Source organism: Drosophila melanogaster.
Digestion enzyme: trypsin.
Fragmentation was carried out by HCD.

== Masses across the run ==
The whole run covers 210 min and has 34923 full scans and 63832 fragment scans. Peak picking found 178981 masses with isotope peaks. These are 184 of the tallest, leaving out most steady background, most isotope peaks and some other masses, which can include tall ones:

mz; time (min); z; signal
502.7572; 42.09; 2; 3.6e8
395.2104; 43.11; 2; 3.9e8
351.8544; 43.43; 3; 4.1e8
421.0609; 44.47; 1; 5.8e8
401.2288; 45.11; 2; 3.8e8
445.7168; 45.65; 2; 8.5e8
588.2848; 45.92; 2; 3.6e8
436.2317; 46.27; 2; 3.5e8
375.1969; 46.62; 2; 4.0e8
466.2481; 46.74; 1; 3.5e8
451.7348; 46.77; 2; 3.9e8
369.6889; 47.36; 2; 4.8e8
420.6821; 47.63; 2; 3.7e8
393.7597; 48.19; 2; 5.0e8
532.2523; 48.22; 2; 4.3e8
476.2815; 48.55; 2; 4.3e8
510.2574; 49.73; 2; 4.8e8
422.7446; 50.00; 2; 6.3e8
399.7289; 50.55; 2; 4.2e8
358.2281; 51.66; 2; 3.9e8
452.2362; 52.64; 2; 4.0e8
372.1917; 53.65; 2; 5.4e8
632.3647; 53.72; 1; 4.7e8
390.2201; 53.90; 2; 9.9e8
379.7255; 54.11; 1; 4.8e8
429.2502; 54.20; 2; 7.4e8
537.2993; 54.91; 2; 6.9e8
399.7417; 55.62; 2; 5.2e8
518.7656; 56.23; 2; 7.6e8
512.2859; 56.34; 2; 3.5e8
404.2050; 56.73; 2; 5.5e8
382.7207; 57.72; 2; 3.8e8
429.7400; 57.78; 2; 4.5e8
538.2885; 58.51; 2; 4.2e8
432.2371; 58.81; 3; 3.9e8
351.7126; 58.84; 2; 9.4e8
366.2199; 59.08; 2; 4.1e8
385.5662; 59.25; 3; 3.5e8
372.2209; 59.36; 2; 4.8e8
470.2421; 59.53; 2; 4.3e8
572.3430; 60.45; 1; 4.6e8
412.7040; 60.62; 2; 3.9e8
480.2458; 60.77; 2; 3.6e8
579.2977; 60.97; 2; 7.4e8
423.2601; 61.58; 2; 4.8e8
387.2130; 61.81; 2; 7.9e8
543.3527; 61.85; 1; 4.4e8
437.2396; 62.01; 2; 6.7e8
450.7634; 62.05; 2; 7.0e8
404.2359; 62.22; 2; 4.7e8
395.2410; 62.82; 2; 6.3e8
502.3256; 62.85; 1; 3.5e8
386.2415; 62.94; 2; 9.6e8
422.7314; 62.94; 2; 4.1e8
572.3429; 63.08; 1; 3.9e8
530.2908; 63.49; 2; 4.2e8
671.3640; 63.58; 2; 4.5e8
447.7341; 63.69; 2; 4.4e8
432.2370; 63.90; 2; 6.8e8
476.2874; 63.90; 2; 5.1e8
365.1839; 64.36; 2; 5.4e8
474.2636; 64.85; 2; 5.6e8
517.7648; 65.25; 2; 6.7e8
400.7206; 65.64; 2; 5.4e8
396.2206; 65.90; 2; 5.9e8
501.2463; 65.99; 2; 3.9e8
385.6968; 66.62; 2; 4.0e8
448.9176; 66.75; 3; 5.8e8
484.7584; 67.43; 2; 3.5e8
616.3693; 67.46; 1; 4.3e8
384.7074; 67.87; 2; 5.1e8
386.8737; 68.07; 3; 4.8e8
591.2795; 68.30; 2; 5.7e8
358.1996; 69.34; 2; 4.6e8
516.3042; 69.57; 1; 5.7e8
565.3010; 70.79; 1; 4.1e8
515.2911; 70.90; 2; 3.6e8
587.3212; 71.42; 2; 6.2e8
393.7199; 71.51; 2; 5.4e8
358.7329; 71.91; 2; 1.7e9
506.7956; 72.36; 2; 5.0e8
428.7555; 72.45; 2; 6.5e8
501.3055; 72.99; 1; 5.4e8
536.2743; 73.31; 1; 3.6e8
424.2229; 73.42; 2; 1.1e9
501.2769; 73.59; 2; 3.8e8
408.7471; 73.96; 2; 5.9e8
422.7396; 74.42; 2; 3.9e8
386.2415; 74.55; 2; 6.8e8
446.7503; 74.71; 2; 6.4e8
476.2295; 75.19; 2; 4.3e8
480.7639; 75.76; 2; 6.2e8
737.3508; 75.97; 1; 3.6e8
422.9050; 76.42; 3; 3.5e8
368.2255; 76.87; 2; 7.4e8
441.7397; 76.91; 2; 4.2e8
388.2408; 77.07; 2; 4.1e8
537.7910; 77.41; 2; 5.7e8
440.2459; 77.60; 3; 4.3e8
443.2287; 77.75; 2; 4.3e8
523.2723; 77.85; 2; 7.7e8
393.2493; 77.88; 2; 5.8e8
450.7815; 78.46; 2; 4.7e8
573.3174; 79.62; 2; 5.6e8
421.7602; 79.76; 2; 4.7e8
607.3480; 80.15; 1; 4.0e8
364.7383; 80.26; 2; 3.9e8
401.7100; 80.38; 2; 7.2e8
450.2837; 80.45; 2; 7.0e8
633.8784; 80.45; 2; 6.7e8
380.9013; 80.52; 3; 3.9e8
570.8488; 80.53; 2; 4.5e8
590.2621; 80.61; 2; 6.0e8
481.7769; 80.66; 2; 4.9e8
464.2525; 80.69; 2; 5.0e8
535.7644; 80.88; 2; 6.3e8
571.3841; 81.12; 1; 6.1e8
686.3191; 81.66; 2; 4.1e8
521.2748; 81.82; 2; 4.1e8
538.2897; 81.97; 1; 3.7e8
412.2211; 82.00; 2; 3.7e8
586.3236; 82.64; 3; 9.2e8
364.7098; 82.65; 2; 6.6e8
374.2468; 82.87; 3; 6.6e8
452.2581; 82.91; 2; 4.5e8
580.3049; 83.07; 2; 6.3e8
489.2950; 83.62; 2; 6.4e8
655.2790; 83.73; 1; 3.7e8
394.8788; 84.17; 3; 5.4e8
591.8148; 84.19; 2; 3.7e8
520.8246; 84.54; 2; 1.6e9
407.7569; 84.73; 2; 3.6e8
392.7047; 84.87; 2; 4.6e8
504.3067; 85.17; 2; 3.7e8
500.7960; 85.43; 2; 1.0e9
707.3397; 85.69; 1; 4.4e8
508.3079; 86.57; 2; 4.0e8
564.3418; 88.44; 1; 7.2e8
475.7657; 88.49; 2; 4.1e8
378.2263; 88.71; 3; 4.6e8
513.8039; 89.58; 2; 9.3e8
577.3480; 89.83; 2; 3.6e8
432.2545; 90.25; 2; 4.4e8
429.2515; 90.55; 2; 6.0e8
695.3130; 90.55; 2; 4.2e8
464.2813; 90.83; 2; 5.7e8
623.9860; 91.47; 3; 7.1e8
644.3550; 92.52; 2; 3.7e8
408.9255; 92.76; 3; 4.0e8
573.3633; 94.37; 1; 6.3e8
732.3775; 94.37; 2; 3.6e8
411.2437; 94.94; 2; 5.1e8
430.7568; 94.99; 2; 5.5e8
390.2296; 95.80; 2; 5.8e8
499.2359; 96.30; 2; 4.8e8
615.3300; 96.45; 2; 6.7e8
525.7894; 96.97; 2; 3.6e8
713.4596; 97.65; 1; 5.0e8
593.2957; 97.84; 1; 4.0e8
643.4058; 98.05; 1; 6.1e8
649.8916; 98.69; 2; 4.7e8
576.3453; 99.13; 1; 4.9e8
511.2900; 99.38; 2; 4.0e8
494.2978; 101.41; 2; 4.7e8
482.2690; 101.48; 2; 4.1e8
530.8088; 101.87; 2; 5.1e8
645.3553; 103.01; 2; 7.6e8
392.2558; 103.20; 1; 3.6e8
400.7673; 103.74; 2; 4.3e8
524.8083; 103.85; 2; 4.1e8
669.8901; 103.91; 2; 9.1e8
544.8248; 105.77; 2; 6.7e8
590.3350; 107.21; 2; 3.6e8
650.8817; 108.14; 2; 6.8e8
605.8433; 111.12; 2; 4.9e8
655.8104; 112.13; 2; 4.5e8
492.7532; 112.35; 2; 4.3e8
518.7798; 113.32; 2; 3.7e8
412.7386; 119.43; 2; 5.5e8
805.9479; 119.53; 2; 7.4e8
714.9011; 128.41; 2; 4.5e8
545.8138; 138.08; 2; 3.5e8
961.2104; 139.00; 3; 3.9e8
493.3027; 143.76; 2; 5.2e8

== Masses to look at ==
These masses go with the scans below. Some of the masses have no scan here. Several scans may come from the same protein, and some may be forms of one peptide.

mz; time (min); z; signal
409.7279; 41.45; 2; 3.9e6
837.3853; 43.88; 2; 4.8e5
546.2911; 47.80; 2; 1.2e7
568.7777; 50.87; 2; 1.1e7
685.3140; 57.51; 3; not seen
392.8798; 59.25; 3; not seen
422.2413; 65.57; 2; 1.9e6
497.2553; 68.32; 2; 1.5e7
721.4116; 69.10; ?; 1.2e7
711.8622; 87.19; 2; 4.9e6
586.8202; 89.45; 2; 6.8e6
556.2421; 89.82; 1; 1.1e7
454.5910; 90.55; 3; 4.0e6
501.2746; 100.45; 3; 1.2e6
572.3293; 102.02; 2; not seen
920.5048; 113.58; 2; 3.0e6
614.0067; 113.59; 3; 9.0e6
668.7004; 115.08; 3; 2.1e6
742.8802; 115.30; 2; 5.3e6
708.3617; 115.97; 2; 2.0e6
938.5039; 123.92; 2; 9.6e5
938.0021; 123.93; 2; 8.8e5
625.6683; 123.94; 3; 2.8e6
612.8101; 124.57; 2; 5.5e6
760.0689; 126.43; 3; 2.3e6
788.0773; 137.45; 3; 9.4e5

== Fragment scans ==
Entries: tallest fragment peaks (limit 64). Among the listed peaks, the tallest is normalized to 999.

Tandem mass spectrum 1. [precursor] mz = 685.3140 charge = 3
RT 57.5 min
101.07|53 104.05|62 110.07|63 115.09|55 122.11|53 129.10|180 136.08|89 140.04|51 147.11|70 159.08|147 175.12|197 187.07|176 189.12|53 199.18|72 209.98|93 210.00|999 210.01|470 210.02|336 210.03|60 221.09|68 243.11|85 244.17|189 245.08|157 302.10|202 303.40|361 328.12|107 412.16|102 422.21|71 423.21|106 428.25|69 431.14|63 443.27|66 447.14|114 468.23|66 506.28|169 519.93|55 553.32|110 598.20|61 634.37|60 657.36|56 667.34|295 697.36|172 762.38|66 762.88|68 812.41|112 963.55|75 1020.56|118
Fragment ions: y1 175.12, y4 506.28, y5 634.37, y9 963.55, y10 1020.56, y15(2+) 697.36, y17(2+) 812.41, b2 187.07, b3 302.10, b4 431.14, a2 159.08, GGGA internal 243.11, imm M 104.05
Top candidate: DADETEGGGAMGSGGKKPFSR
ID confidence: high
Other candidates: none close
From: EG:100G10.7 protein (Spg7, O76867)

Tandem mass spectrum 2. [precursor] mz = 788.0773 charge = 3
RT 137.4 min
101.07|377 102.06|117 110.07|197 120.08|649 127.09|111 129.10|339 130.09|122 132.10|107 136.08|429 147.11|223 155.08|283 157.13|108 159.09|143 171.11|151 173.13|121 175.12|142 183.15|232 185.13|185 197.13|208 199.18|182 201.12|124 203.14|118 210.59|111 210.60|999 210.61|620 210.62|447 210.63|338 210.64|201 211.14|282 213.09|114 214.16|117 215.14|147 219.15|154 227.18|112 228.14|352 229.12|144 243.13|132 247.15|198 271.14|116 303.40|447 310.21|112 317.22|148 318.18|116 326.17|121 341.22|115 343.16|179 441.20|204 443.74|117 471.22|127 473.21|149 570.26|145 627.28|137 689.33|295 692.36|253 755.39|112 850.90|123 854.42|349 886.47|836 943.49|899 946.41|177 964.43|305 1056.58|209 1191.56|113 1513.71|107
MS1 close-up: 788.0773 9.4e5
Fragment ions: y1 147.11, y3 317.22, y6 692.36, y8 886.47, y8(2+) 443.74, y9 943.49, y10 1056.58, b8 964.43, b10 1191.56, y1-18 129.10, y1-17 130.09, b2-18 213.09, b3-18 326.17, b4-18 441.20, b8-18 946.41, a1 102.06, VQL internal 341.22, DQV internal 343.16, PPYD internal 473.21, PPPYD internal 570.26, imm Q 101.07, imm Y 136.08
Top candidate: ETLDYDQVVQLIGPPPYDLGK with an M+2 precursor
ID confidence: high
Other candidates: none close
From: EG:100G10.7 protein (Spg7, O76867)

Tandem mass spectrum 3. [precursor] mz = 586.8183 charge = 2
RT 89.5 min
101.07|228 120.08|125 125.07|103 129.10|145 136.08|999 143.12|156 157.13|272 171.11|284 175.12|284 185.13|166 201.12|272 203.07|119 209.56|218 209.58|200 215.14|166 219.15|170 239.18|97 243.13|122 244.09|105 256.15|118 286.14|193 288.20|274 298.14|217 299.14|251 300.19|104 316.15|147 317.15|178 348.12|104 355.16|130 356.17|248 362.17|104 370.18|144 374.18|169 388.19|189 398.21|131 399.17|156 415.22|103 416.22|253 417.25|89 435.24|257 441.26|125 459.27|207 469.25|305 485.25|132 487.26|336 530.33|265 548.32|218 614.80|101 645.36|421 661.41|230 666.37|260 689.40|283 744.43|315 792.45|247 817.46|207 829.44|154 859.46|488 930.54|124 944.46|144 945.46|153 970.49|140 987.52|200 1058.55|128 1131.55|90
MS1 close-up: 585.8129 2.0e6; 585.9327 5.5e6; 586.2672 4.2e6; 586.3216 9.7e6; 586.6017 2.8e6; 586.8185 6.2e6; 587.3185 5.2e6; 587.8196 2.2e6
Fragment ions: y1 175.12, y2 288.20, y3 417.25, y4 530.33, y5 645.36, y6 744.43, y7 859.46, y8 987.52, y9 1058.55, b2 185.13, y8-17 970.49, y8-18(2+) 485.25, a2 157.13, imm Q 101.07
Top candidate: LAQDVDLELR with an M+1 precursor
ID confidence: high
Other candidates: none close
From: Complex III assembly factor LYRM7 (A2VES4)

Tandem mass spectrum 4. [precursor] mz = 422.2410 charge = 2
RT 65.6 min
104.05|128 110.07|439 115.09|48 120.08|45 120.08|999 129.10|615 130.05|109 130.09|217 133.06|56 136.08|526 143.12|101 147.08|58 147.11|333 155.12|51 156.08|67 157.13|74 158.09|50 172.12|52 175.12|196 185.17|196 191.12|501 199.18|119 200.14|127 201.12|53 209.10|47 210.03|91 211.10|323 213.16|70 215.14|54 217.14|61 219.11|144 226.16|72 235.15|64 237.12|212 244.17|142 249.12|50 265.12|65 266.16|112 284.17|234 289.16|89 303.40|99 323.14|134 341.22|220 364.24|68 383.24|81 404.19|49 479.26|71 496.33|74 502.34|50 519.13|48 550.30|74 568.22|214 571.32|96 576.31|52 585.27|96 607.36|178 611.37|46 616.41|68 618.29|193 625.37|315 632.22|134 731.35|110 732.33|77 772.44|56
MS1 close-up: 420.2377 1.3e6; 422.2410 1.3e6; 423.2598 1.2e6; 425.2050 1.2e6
Fragment ions: y1 147.11, y2 284.17, y3 383.24, y4 496.33, y5 625.37, y6 772.44, b2 219.11, y1-18 129.10, y1-17 130.09, y2-18 266.16, y5-18 607.36, a2 191.12, ELVH internal 479.26, imm H 110.07, imm F 120.08
Top candidate: AFELVHK
ID confidence: very high
Other candidates: none close
From: All trans-polyprenyl-diphosphate synthase PDSS1 (qless, Q9V9Z3)

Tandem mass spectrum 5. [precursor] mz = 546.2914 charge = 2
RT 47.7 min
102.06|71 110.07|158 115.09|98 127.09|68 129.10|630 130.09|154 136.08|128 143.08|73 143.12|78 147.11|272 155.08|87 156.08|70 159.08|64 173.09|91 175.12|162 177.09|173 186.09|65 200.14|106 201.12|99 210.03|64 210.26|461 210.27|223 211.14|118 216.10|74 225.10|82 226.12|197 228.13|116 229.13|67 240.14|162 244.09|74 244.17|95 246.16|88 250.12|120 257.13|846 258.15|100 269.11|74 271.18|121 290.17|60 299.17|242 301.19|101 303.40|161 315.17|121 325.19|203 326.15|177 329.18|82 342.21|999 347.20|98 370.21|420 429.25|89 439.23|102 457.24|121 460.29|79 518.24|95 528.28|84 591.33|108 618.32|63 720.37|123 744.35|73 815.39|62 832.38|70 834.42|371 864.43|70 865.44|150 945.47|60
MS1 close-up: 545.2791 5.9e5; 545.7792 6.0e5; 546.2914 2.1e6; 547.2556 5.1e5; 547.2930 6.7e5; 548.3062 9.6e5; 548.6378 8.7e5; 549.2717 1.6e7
Fragment ions: none
Top candidate: no peptide assigned

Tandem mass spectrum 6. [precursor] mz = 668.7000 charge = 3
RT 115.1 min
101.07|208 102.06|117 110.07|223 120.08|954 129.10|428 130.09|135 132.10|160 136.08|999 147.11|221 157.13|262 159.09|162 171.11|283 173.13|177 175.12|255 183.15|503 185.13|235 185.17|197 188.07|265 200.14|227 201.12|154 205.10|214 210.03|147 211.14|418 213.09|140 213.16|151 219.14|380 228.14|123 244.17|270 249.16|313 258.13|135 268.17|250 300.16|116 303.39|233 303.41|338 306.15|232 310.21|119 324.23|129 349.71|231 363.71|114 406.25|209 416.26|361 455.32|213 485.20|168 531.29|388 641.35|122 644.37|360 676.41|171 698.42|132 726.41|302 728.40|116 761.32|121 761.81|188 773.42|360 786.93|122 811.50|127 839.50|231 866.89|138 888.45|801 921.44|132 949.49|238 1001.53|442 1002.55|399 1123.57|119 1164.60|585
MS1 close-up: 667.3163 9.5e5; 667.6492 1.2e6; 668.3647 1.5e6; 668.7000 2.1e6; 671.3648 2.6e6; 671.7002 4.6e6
Fragment ions: y1 175.12, y4 416.26, y5 531.29, y6 644.37, y7 773.42, y8 888.45, y9 1001.53, y10 1164.60, b6 726.41, b6(2+) 363.71, b7 839.50, a6 698.42, a7 811.50, IDA internal 300.16, imm E 102.06, imm Y 136.08
Top candidate: KRAPC(cam)IIYIDEIDAIGR with an M+1 precursor
ID confidence: very high
Other candidates: none close
From: EG:100G10.7 protein (Spg7, O76867)

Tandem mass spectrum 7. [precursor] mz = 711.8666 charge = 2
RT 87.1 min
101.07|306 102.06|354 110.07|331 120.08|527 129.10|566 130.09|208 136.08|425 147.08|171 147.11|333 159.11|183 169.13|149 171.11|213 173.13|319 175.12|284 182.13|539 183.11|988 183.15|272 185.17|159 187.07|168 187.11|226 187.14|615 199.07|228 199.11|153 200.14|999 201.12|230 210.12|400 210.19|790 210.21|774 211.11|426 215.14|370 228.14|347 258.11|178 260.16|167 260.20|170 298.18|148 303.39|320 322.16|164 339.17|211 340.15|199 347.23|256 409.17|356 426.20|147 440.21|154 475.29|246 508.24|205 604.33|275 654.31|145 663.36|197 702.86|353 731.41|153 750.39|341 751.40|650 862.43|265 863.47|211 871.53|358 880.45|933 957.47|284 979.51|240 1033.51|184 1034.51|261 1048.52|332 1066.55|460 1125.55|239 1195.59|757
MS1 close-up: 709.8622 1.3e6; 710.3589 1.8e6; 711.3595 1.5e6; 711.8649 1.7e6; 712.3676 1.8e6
Fragment ions: y1 147.11, y2 260.20, y3 347.23, y4 475.29, y5 604.33, y6 751.40, y7 880.45, y8 979.51, y9 1066.55, y10 1195.59, b2 228.14, y1-18 129.10, y1-17 130.09, y7-18 862.43, b2-18 210.12, b2-17 211.11, b3-18 339.17, b3-17 340.15, b4-18 426.20, b6-18 654.31, a1 101.07, a2 200.14, precursor-18(2+) 702.86, SV-28 internal 159.11, SL-28 internal 173.13, SL-18 internal 183.11, SV internal 187.11, SL internal 201.12, EQ internal 258.11, imm E 102.06, imm F 120.08
Top candidate: QVESVEFEQSLK
ID confidence: high
Other candidates: none close
From: EG:100G10.7 protein (Spg7, O76867)

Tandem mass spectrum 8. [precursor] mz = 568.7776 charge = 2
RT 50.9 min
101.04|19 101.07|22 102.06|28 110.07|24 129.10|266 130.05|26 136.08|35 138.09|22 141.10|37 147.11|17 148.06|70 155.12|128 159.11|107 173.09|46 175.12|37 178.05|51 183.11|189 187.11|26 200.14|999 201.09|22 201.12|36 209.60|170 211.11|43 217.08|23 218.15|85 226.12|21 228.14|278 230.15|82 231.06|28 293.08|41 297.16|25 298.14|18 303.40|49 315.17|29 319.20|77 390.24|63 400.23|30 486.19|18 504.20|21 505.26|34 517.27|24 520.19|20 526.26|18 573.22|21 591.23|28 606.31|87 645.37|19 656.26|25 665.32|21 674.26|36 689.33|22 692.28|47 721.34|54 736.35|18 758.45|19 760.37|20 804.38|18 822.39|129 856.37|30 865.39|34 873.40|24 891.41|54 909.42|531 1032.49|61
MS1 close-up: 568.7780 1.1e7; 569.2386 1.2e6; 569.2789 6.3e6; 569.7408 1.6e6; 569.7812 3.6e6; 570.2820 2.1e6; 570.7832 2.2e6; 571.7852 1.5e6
Fragment ions: y2 218.15, y3 319.20, y4 390.24, y5 505.26, y6 606.31, y7 721.34, y8 822.39, y9 909.42, b2 228.14, b3 315.17, y2-17 201.12, y8-18 804.38, y9-18 891.41, b2-17 211.11, b3-18 297.16, b3-17 298.14, a2 200.14, AT internal 173.09, TD internal 217.08, TK internal 230.15
Top candidate: NLSTDTDATKA
ID confidence: very high
Other candidates: none close
From: EG:100G10.7 protein (Spg7, O76867)

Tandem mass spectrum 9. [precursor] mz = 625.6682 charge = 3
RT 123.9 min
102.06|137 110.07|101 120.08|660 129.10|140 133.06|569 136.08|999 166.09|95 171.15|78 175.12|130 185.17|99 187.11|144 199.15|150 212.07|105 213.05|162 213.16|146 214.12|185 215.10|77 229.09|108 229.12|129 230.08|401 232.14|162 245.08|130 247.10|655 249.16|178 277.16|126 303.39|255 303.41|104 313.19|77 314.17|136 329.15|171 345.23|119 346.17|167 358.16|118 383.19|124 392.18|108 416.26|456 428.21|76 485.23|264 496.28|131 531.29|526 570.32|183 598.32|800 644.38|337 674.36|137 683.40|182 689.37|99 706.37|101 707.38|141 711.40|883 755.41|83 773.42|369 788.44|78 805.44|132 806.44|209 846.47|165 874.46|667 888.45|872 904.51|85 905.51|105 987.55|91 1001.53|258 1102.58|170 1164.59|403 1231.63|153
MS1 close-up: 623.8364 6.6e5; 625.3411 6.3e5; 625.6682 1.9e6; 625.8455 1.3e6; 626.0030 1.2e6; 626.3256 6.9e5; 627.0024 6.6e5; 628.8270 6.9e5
Fragment ions: y1 175.12, y2 232.14, y3 345.23, y4 416.26, y5 531.29, y6 644.38, y7 773.42, y8 888.45, y9 1001.53, y10 1164.59, b4 485.23, b5 598.32, b6 711.40, b7 874.46, b8 987.55, b9 1102.58, b10 1231.63, y7-18 755.41, a5 570.32, a6 683.40, a7 846.47, ID internal 229.12, DE internal 245.08, IY-28 internal 249.16, IY internal 277.16, IDE internal 358.16, YID internal 392.18, imm E 102.06, imm Y 136.08
Top candidate: RAPC(cam)IIYIDEIDAIGR
ID confidence: very high
Other candidates: none close
From: EG:100G10.7 protein (Spg7, O76867)

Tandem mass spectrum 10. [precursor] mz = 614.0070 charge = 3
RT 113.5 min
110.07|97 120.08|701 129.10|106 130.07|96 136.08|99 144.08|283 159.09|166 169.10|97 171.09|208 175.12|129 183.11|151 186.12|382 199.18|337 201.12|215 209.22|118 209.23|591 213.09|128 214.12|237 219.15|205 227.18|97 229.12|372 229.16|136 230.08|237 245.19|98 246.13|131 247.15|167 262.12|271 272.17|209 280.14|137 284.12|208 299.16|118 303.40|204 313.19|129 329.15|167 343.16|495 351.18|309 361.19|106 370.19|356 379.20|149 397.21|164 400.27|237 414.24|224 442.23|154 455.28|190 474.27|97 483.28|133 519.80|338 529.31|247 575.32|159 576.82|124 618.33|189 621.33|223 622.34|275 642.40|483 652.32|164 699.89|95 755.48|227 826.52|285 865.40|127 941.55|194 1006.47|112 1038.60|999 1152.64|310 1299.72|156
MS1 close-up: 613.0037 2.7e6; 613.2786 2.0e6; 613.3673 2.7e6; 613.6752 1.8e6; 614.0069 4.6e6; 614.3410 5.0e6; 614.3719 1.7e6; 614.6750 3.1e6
Fragment ions: y1 175.12, y2 272.17, y3 400.27, y4 529.31, y5 642.40, y6 755.48, y7 826.52, y8 941.55, y9 1038.60, y9(2+) 519.80, y10 1152.64, y10(2+) 576.82, y11 1299.72, y12(2+) 699.89, b2 229.12, b3 343.16, b4 442.23, y5-17(2+) 313.19, a2 201.12, a4 414.24, NV-28 internal 186.12, II-28 internal 199.18, PD internal 213.09, NV internal 214.12, VF-28 internal 219.15, II internal 227.18, DN internal 230.08, VF internal 247.15, FN internal 262.12, PDA internal 284.12, DNV internal 329.15, VFN internal 361.19, PDAI internal 397.21, imm F 120.08
Top candidate: LDNVVFNPDAIIEKPR
ID confidence: very high
Other candidates: none close
From: Complex III assembly factor LYRM7 (A2VES4)

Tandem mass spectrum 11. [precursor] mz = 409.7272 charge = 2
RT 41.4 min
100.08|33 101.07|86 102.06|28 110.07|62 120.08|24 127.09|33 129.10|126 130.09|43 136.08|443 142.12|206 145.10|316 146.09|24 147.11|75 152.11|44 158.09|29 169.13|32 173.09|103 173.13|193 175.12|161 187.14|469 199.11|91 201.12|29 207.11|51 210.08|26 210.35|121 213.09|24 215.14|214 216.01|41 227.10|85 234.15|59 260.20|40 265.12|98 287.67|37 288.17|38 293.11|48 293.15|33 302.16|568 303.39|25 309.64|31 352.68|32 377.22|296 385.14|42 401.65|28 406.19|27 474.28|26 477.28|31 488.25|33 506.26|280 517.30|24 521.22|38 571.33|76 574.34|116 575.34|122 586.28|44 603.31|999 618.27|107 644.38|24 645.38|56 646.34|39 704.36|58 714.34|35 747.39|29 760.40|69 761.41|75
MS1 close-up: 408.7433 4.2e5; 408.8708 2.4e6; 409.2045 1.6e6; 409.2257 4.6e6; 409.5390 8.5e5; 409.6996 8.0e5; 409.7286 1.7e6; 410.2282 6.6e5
Fragment ions: y1 175.12, y3 377.22, y4 506.26, y5 603.31, y5(2+) 302.16, y6 704.36, y6(2+) 352.68, b2 215.14, y1-17 158.09, y4-18 488.25, y5-17 586.28, y5-18(2+) 293.15, a2 187.14, TP internal 199.11, PE internal 227.10, imm E 102.06
Top candidate: ITPETTR with an M+1 precursor
ID confidence: very high
Other candidates: none close
From: Complex III assembly factor LYRM7 (A2VES4)

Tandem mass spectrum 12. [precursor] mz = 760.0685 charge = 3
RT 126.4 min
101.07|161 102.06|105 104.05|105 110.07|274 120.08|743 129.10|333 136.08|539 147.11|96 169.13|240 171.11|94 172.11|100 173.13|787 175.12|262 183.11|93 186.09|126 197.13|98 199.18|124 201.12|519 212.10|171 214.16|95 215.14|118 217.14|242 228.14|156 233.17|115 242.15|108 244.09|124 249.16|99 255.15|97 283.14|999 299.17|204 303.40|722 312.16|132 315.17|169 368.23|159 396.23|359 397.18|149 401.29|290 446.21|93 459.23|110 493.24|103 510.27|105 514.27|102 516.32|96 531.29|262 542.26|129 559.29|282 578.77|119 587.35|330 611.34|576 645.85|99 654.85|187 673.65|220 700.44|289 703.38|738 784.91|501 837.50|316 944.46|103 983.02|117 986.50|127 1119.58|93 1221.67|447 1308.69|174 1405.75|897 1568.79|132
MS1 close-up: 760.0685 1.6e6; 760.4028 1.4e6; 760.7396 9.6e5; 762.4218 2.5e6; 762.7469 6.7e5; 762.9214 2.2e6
Fragment ions: y1 175.12, y3 401.29, y4 516.32, y5 587.35, y6 700.44, y7 837.50, y11 1221.67, y11(2+) 611.34, y12 1308.69, y12(2+) 654.85, y13 1405.75, y13(2+) 703.38, y14(2+) 784.91, b2 201.12, b3 315.17, y12-18(2+) 645.85, b2-18 183.11, a2 173.13, GQ internal 186.09, NP internal 212.10, QI-28 internal 214.16, LN internal 228.14, QI internal 242.15, PGQ internal 283.14, GQI internal 299.17, PGQI internal 396.23, NPGQ internal 397.18, PGQIY internal 559.29, imm Q 101.07, imm E 102.06, imm H 110.07, imm Y 136.08
Top candidate: SLNPGQIYPSPSAEHLADLLR
ID confidence: very high
Other candidates: none close
From: Methionine--tRNA ligase, mitochondrial (MetRS-m, Q9VFL5)

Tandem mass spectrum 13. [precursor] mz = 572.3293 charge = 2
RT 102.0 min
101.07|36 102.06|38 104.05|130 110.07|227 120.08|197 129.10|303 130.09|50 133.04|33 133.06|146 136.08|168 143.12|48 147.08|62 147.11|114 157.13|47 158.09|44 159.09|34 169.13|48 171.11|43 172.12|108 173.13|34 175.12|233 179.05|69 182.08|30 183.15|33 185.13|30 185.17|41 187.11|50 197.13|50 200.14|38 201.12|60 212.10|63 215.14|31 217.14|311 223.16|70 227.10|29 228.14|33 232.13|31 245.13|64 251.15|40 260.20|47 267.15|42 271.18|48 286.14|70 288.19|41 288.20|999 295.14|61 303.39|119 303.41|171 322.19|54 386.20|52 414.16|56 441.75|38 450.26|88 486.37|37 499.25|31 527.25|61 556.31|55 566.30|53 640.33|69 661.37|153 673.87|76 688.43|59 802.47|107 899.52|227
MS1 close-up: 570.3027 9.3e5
Fragment ions: y1 147.11, y2 260.20, y4 486.37, y6 688.43, y7 802.47, y8 899.52, y8(2+) 450.26, b2 245.13, y1-18 129.10, y1-17 130.09, y8-17(2+) 441.75, a2 217.14, PNSD internal 414.16, PNSDI internal 527.25, PNSDIL internal 640.33, imm M 104.05
Top candidate: MLPNSDILLK
ID confidence: very high
Other candidates: none close
From: EG:100G10.7 protein (Spg7, O76867)

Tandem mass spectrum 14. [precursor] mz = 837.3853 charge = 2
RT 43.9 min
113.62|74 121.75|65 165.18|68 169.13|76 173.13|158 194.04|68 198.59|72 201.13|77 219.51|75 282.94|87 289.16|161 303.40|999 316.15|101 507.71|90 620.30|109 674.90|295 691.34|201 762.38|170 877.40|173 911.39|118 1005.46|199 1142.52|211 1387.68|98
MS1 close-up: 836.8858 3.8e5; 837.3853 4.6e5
Fragment ions: y3 289.16, y8 911.39, b6 762.38
Top candidate: EELFDKMC(cam)M(ox)ALGGR with an M+1 precursor
ID confidence: very low
Other candidates: EELFDKM(ox)C(cam)MALGGR with an M+1 precursor [very low]
From: EG:100G10.7 protein (Spg7, O76867), if the peptide is right

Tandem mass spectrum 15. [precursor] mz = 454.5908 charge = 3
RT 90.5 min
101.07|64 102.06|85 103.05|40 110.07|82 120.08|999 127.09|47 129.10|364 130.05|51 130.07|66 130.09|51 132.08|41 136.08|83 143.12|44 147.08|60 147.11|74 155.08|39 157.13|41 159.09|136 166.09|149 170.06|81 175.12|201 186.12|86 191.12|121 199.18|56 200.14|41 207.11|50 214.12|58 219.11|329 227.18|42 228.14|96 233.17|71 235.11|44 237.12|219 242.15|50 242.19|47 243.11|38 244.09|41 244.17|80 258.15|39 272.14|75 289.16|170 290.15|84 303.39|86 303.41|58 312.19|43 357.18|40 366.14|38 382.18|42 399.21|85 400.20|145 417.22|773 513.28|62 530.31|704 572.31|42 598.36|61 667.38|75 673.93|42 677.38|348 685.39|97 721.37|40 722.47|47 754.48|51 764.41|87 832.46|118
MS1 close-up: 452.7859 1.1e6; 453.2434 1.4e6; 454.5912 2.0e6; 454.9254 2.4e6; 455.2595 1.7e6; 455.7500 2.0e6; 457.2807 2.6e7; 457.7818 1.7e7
Fragment ions: y1 175.12, y2 289.16, y3 417.22, y4 530.31, y5 677.38, y6 764.41, b2 242.19, b5 598.36, b6 685.39, b7 832.46, y2-17 272.14, y3-18 399.21, y3-17 400.20, y4-17 513.28, b6-18 667.38, IN-28 internal 200.14, SF-28 internal 207.11, IN internal 228.14, SF internal 235.11, LQ internal 242.15, NE internal 244.09, INE internal 357.18, imm Q 101.07, imm E 102.06, imm F 120.08
Top candidate: LKINESFLQNR
ID confidence: very high
Other candidates: none close
From: Complex III assembly factor LYRM7 (A2VES4)

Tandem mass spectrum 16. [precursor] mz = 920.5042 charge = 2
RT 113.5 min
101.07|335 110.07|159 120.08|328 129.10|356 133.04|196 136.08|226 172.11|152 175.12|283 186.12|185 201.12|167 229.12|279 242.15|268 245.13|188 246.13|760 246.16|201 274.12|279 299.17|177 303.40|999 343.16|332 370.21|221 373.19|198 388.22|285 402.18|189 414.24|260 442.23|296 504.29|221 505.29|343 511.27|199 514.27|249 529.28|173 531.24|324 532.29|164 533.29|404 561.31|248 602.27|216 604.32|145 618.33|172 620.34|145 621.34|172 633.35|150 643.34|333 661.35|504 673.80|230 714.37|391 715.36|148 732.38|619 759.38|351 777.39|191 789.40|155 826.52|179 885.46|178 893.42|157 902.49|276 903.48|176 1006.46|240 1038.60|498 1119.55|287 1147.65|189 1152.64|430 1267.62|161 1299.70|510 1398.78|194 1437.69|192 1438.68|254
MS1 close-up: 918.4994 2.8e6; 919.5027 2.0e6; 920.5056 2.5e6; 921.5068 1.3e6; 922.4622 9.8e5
The same neutral mass as scan 10, at another charge and at about the same time. Shared peaks include scan 10's b2, b3, b4, y1, y7, y9, y10 and y11.
Fragment ions: y1 175.12, y7 826.52, y9 1038.60, y10 1152.64, y11 1299.70, y12 1398.78, b2 229.12, b3 343.16, b4 442.23, a2 201.12, a4 414.24, imm F 120.08
Top candidate: LDNVVFNPDAIIEKPR
ID confidence: very high
Other candidates: none close
From: Complex III assembly factor LYRM7 (A2VES4)

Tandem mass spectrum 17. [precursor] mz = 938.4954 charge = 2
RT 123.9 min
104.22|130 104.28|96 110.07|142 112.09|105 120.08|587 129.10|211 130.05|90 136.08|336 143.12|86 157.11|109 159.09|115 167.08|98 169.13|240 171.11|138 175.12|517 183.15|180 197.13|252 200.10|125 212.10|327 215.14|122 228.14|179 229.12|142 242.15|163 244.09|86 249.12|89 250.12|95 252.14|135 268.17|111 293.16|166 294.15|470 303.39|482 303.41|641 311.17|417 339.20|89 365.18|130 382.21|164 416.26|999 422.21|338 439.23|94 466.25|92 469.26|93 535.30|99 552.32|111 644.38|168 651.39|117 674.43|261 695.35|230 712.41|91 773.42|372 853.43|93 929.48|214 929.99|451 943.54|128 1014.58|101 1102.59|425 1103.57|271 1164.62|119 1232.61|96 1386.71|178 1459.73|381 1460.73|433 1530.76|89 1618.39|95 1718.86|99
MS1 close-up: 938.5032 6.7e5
Fragment ions: y1 175.12, y4 416.26, y6 644.38, y7 773.42, y15 1718.86, b9 1102.59, b12 1459.73, b13 1530.76, y1-18 157.11, precursor-17(2+) 929.48, AIG internal 242.15, imm R-17 112.09, imm Y 136.08, precursor-17(2+) isotope 929.99, b12 isotope 1460.73
Top candidate: RAPC(cam)IIYIDEIDAIGR with an M+1 precursor
ID confidence: moderate
Other candidates: none close
From: EG:100G10.7 protein (Spg7, O76867), if the peptide is right

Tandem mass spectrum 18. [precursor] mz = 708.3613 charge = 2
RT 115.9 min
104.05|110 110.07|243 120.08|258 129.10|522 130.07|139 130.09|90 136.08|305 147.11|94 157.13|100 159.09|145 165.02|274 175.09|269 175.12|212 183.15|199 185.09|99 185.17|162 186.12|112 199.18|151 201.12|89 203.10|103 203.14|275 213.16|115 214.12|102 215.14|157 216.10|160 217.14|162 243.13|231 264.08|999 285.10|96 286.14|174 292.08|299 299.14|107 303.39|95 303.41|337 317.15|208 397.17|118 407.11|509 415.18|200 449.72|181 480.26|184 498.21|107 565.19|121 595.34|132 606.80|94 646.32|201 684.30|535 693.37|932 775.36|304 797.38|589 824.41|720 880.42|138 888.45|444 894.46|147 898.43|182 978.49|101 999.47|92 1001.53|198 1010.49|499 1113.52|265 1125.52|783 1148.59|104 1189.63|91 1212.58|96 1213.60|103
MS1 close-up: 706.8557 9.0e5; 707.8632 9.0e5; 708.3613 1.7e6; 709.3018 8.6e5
Fragment ions: y1 175.12, y6 646.32, y7 775.36, y8 888.45, y9 1001.53, b3 286.14, b4 415.18, b4-18 397.17
Top candidate: GDLEIIEADVEGR
ID confidence: moderate
Other candidates: none close
From: Lamin-C (LamC, Q03427), if the peptide is right

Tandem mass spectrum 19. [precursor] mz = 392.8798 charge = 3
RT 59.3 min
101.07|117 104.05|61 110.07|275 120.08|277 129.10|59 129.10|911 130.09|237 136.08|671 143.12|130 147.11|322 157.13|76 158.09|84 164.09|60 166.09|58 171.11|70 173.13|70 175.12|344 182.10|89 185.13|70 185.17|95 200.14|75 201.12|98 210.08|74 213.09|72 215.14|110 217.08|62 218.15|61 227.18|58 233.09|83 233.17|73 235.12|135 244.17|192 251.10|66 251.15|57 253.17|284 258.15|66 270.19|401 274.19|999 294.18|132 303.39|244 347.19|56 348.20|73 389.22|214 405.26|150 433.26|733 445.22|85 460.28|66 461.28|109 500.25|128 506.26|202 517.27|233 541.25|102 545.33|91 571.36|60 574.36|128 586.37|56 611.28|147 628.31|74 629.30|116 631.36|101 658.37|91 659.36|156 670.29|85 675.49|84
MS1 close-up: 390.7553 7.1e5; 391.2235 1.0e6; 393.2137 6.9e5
Fragment ions: y1 175.12, y2 274.19, y3 389.22, y4 517.27, b2 270.19, b3 433.26, b5 659.36, y1-17 158.09, y4-17 500.25, y5-18 628.31, b2-17 253.17, a3 405.26, a5 631.36, imm Q 101.07, imm Y 136.08, y5-18 isotope 629.30
Top candidate: LRYPEQDVR with an M+1 precursor
ID confidence: very high
Other candidates: none close
From: Methionine--tRNA ligase, mitochondrial (MetRS-m, Q9VFL5)

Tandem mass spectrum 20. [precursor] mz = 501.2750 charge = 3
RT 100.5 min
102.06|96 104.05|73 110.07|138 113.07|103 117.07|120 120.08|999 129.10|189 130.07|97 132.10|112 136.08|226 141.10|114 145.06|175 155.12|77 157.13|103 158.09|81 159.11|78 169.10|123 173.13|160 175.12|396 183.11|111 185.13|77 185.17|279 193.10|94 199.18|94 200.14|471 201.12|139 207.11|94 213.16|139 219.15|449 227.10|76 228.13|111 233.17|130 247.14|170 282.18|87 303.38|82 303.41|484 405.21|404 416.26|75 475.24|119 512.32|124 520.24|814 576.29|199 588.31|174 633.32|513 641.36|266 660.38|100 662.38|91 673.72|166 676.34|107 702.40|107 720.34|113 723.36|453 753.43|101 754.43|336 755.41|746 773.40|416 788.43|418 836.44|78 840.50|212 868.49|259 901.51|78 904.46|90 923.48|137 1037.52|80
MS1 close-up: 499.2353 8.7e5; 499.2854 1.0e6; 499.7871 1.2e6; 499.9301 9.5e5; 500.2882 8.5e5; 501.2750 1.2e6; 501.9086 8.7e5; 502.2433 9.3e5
Fragment ions: y1 175.12, y3 405.21, y4 520.24, y5 633.32, b4 512.32, b5 641.36, b6 755.41, b7 868.49, y1-17 158.09, a7 840.50, imm E 102.06
Top candidate: IRELENLLDTER with an M+1 precursor
ID confidence: very high
Other candidates: none close
From: Lamin-C (LamC, Q03427)

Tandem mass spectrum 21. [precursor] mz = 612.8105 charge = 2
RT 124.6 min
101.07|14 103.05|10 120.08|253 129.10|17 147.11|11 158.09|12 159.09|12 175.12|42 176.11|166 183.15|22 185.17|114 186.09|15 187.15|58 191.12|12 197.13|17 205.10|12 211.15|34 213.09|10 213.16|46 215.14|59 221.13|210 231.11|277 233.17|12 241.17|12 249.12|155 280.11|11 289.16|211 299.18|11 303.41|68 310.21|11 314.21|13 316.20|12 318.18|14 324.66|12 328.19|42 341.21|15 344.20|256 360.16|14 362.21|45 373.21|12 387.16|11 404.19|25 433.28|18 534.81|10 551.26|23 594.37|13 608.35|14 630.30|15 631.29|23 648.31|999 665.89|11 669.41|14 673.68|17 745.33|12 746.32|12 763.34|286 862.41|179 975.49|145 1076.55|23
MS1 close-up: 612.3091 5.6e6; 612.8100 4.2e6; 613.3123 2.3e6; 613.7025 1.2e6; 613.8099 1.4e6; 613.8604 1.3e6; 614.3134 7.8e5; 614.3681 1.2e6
Fragment ions: y1 175.12, y3 289.16, y4 404.19, y5 551.26, y6 648.31, y6(2+) 324.66, y7 763.34, y8 862.41, y9 975.49, y10 1076.55, b2 249.12, b3 362.21, y1-17 158.09, y4-17 387.16, y6-18 630.30, y6-17 631.29, y7-18 745.33, y7-17 746.32, b2-18 231.11, b3-18 344.20, a2 221.13, LV-28 internal 185.17, TL-28 internal 187.15, TL-18 internal 197.13, DP internal 213.09, LV internal 213.16, TL internal 215.14, TLV internal 314.21, LVD internal 328.19, DPF internal 360.16, imm F 120.08
Top candidate: FTLVDPFDGGR with an M+1 precursor
ID confidence: very high
Other candidates: none close
From: EG:100G10.7 protein (Spg7, O76867)

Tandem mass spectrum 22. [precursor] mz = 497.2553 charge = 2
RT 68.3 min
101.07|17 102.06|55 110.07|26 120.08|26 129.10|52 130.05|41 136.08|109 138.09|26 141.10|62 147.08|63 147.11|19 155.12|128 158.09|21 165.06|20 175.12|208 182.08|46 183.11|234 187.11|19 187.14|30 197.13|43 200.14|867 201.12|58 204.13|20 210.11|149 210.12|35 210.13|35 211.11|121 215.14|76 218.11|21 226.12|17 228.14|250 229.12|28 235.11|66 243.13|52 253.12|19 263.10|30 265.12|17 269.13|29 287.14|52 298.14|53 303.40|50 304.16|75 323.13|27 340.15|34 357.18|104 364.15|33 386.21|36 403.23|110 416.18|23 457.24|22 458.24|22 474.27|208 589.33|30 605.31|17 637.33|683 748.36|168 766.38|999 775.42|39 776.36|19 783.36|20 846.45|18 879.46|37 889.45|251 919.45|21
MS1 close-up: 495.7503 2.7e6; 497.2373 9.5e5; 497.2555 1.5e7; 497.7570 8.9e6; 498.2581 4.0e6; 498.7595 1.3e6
Fragment ions: y1 175.12, y2 304.16, y3 403.23, y4 474.27, y5 637.33, y6 766.38, y7 879.46, b2 228.14, b3 357.18, y1-17 158.09, y2-17 287.14, y3-17 386.21, y4-17 457.24, y6-18 748.36, b2-18 210.12, b2-17 211.11, b3-17 340.15, a2 200.14, VE-28 internal 201.12, LE-28 internal 215.14, VE internal 229.12, YA internal 235.11, LE internal 243.13, EYA internal 364.15, imm E 102.06, imm Y 136.08
Top candidate: NLEYAVER
ID confidence: very high
Other candidates: none close
From: EG:100G10.7 protein (Spg7, O76867)

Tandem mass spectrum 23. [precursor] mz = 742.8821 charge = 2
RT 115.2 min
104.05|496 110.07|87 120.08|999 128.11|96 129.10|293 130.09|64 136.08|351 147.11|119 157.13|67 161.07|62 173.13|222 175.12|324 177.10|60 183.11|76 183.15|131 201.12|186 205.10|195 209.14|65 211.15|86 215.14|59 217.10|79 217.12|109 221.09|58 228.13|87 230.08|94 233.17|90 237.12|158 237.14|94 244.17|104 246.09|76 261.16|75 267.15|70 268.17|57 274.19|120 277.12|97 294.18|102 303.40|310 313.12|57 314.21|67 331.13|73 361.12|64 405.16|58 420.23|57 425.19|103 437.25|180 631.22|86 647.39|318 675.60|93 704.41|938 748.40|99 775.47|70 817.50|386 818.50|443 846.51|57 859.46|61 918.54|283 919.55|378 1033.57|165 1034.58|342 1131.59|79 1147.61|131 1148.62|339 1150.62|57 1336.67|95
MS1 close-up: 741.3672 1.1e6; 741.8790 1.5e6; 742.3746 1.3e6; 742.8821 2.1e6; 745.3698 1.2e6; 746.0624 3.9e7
Fragment ions: y1 175.12, y2 274.19, y3 437.25, y5 647.39, y6 704.41, y7 817.50, y8 918.54, y9 1033.57, y10 1147.61, b2 205.10, y3-17 420.23, a2 177.10, PI-28 internal 183.15, PI internal 211.15, TL internal 215.14, ND internal 230.08, MN internal 246.09, LGP internal 268.17, NDT-18 internal 313.12, NDT internal 331.13, MND internal 361.12, imm M 104.05, imm F 120.08, imm Y 136.08, y7 isotope 818.50, y8 isotope 919.55, y9 isotope 1034.58, y10 isotope 1148.62
Top candidate: FGMNDTLGPIYVR with an M+2 precursor
ID confidence: very high
Other candidates: none close
From: EG:100G10.7 protein (Spg7, O76867)

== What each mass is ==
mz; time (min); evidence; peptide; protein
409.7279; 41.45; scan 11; ITPETTR with an M+1 precursor; Complex III assembly factor LYRM7 (A2VES4)
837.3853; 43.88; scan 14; EELFDKMC(cam)M(ox)ALGGR with an M+1 precursor (only a guess); Spg7, if the peptide is right
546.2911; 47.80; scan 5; not assigned; -
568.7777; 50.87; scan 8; NLSTDTDATKA; Spg7
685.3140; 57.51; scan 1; DADETEGGGAMGSGGKKPFSR; Spg7
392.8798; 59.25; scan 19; LRYPEQDVR with an M+1 precursor; MetRS-m
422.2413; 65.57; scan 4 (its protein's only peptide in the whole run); AFELVHK; qless (rests on one peptide)
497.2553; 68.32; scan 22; NLEYAVER; Spg7
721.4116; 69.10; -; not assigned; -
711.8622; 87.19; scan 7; QVESVEFEQSLK; Spg7
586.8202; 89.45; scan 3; LAQDVDLELR with an M+1 precursor; Complex III assembly factor LYRM7 (A2VES4)
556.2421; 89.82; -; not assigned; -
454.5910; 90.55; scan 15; LKINESFLQNR; Complex III assembly factor LYRM7 (A2VES4)
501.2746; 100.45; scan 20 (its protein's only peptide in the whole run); IRELENLLDTER with an M+1 precursor; LamC (rests on one peptide)
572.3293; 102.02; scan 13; MLPNSDILLK; Spg7
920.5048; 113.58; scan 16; LDNVVFNPDAIIEKPR; Complex III assembly factor LYRM7 (A2VES4)
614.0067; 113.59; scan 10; LDNVVFNPDAIIEKPR; Complex III assembly factor LYRM7 (A2VES4)
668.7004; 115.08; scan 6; KRAPC(cam)IIYIDEIDAIGR with an M+1 precursor; Spg7
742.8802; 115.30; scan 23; FGMNDTLGPIYVR with an M+2 precursor; Spg7
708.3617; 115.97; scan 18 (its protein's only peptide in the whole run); GDLEIIEADVEGR (uncertain); LamC, if the peptide is right (rests on one peptide)
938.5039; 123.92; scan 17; RAPC(cam)IIYIDEIDAIGR with an M+1 precursor (uncertain); Spg7, if the peptide is right
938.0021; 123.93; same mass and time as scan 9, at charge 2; RAPC(cam)IIYIDEIDAIGR; Spg7
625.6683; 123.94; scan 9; RAPC(cam)IIYIDEIDAIGR; Spg7
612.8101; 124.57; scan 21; FTLVDPFDGGR with an M+1 precursor; Spg7
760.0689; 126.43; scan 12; SLNPGQIYPSPSAEHLADLLR; MetRS-m
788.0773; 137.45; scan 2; ETLDYDQVVQLIGPPPYDLGK with an M+2 precursor; Spg7

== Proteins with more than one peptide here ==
- Scans 1, 2, 6, 7, 8, 9, 13, 21, 22 and 23: 10 peptides of EG:100G10.7 protein (Spg7, O76867). These scans cover residues 326-336, 431-447, 578-585, 618-627, 699-732, 775-795 and 797-819 of its 819 residues. Scans 14 and 17 may belong here too.
- Scans 3, 10, 11, 15 and 16: 4 peptides of Complex III assembly factor LYRM7 (A2VES4). These scans cover residues 36-46, 60-69 and 87-109 of its 138 residues.
- Scans 12 and 19: 2 peptides of Methionine--tRNA ligase, mitochondrial (MetRS-m, Q9VFL5). These scans cover residues 53-61 and 384-404 of its 582 residues.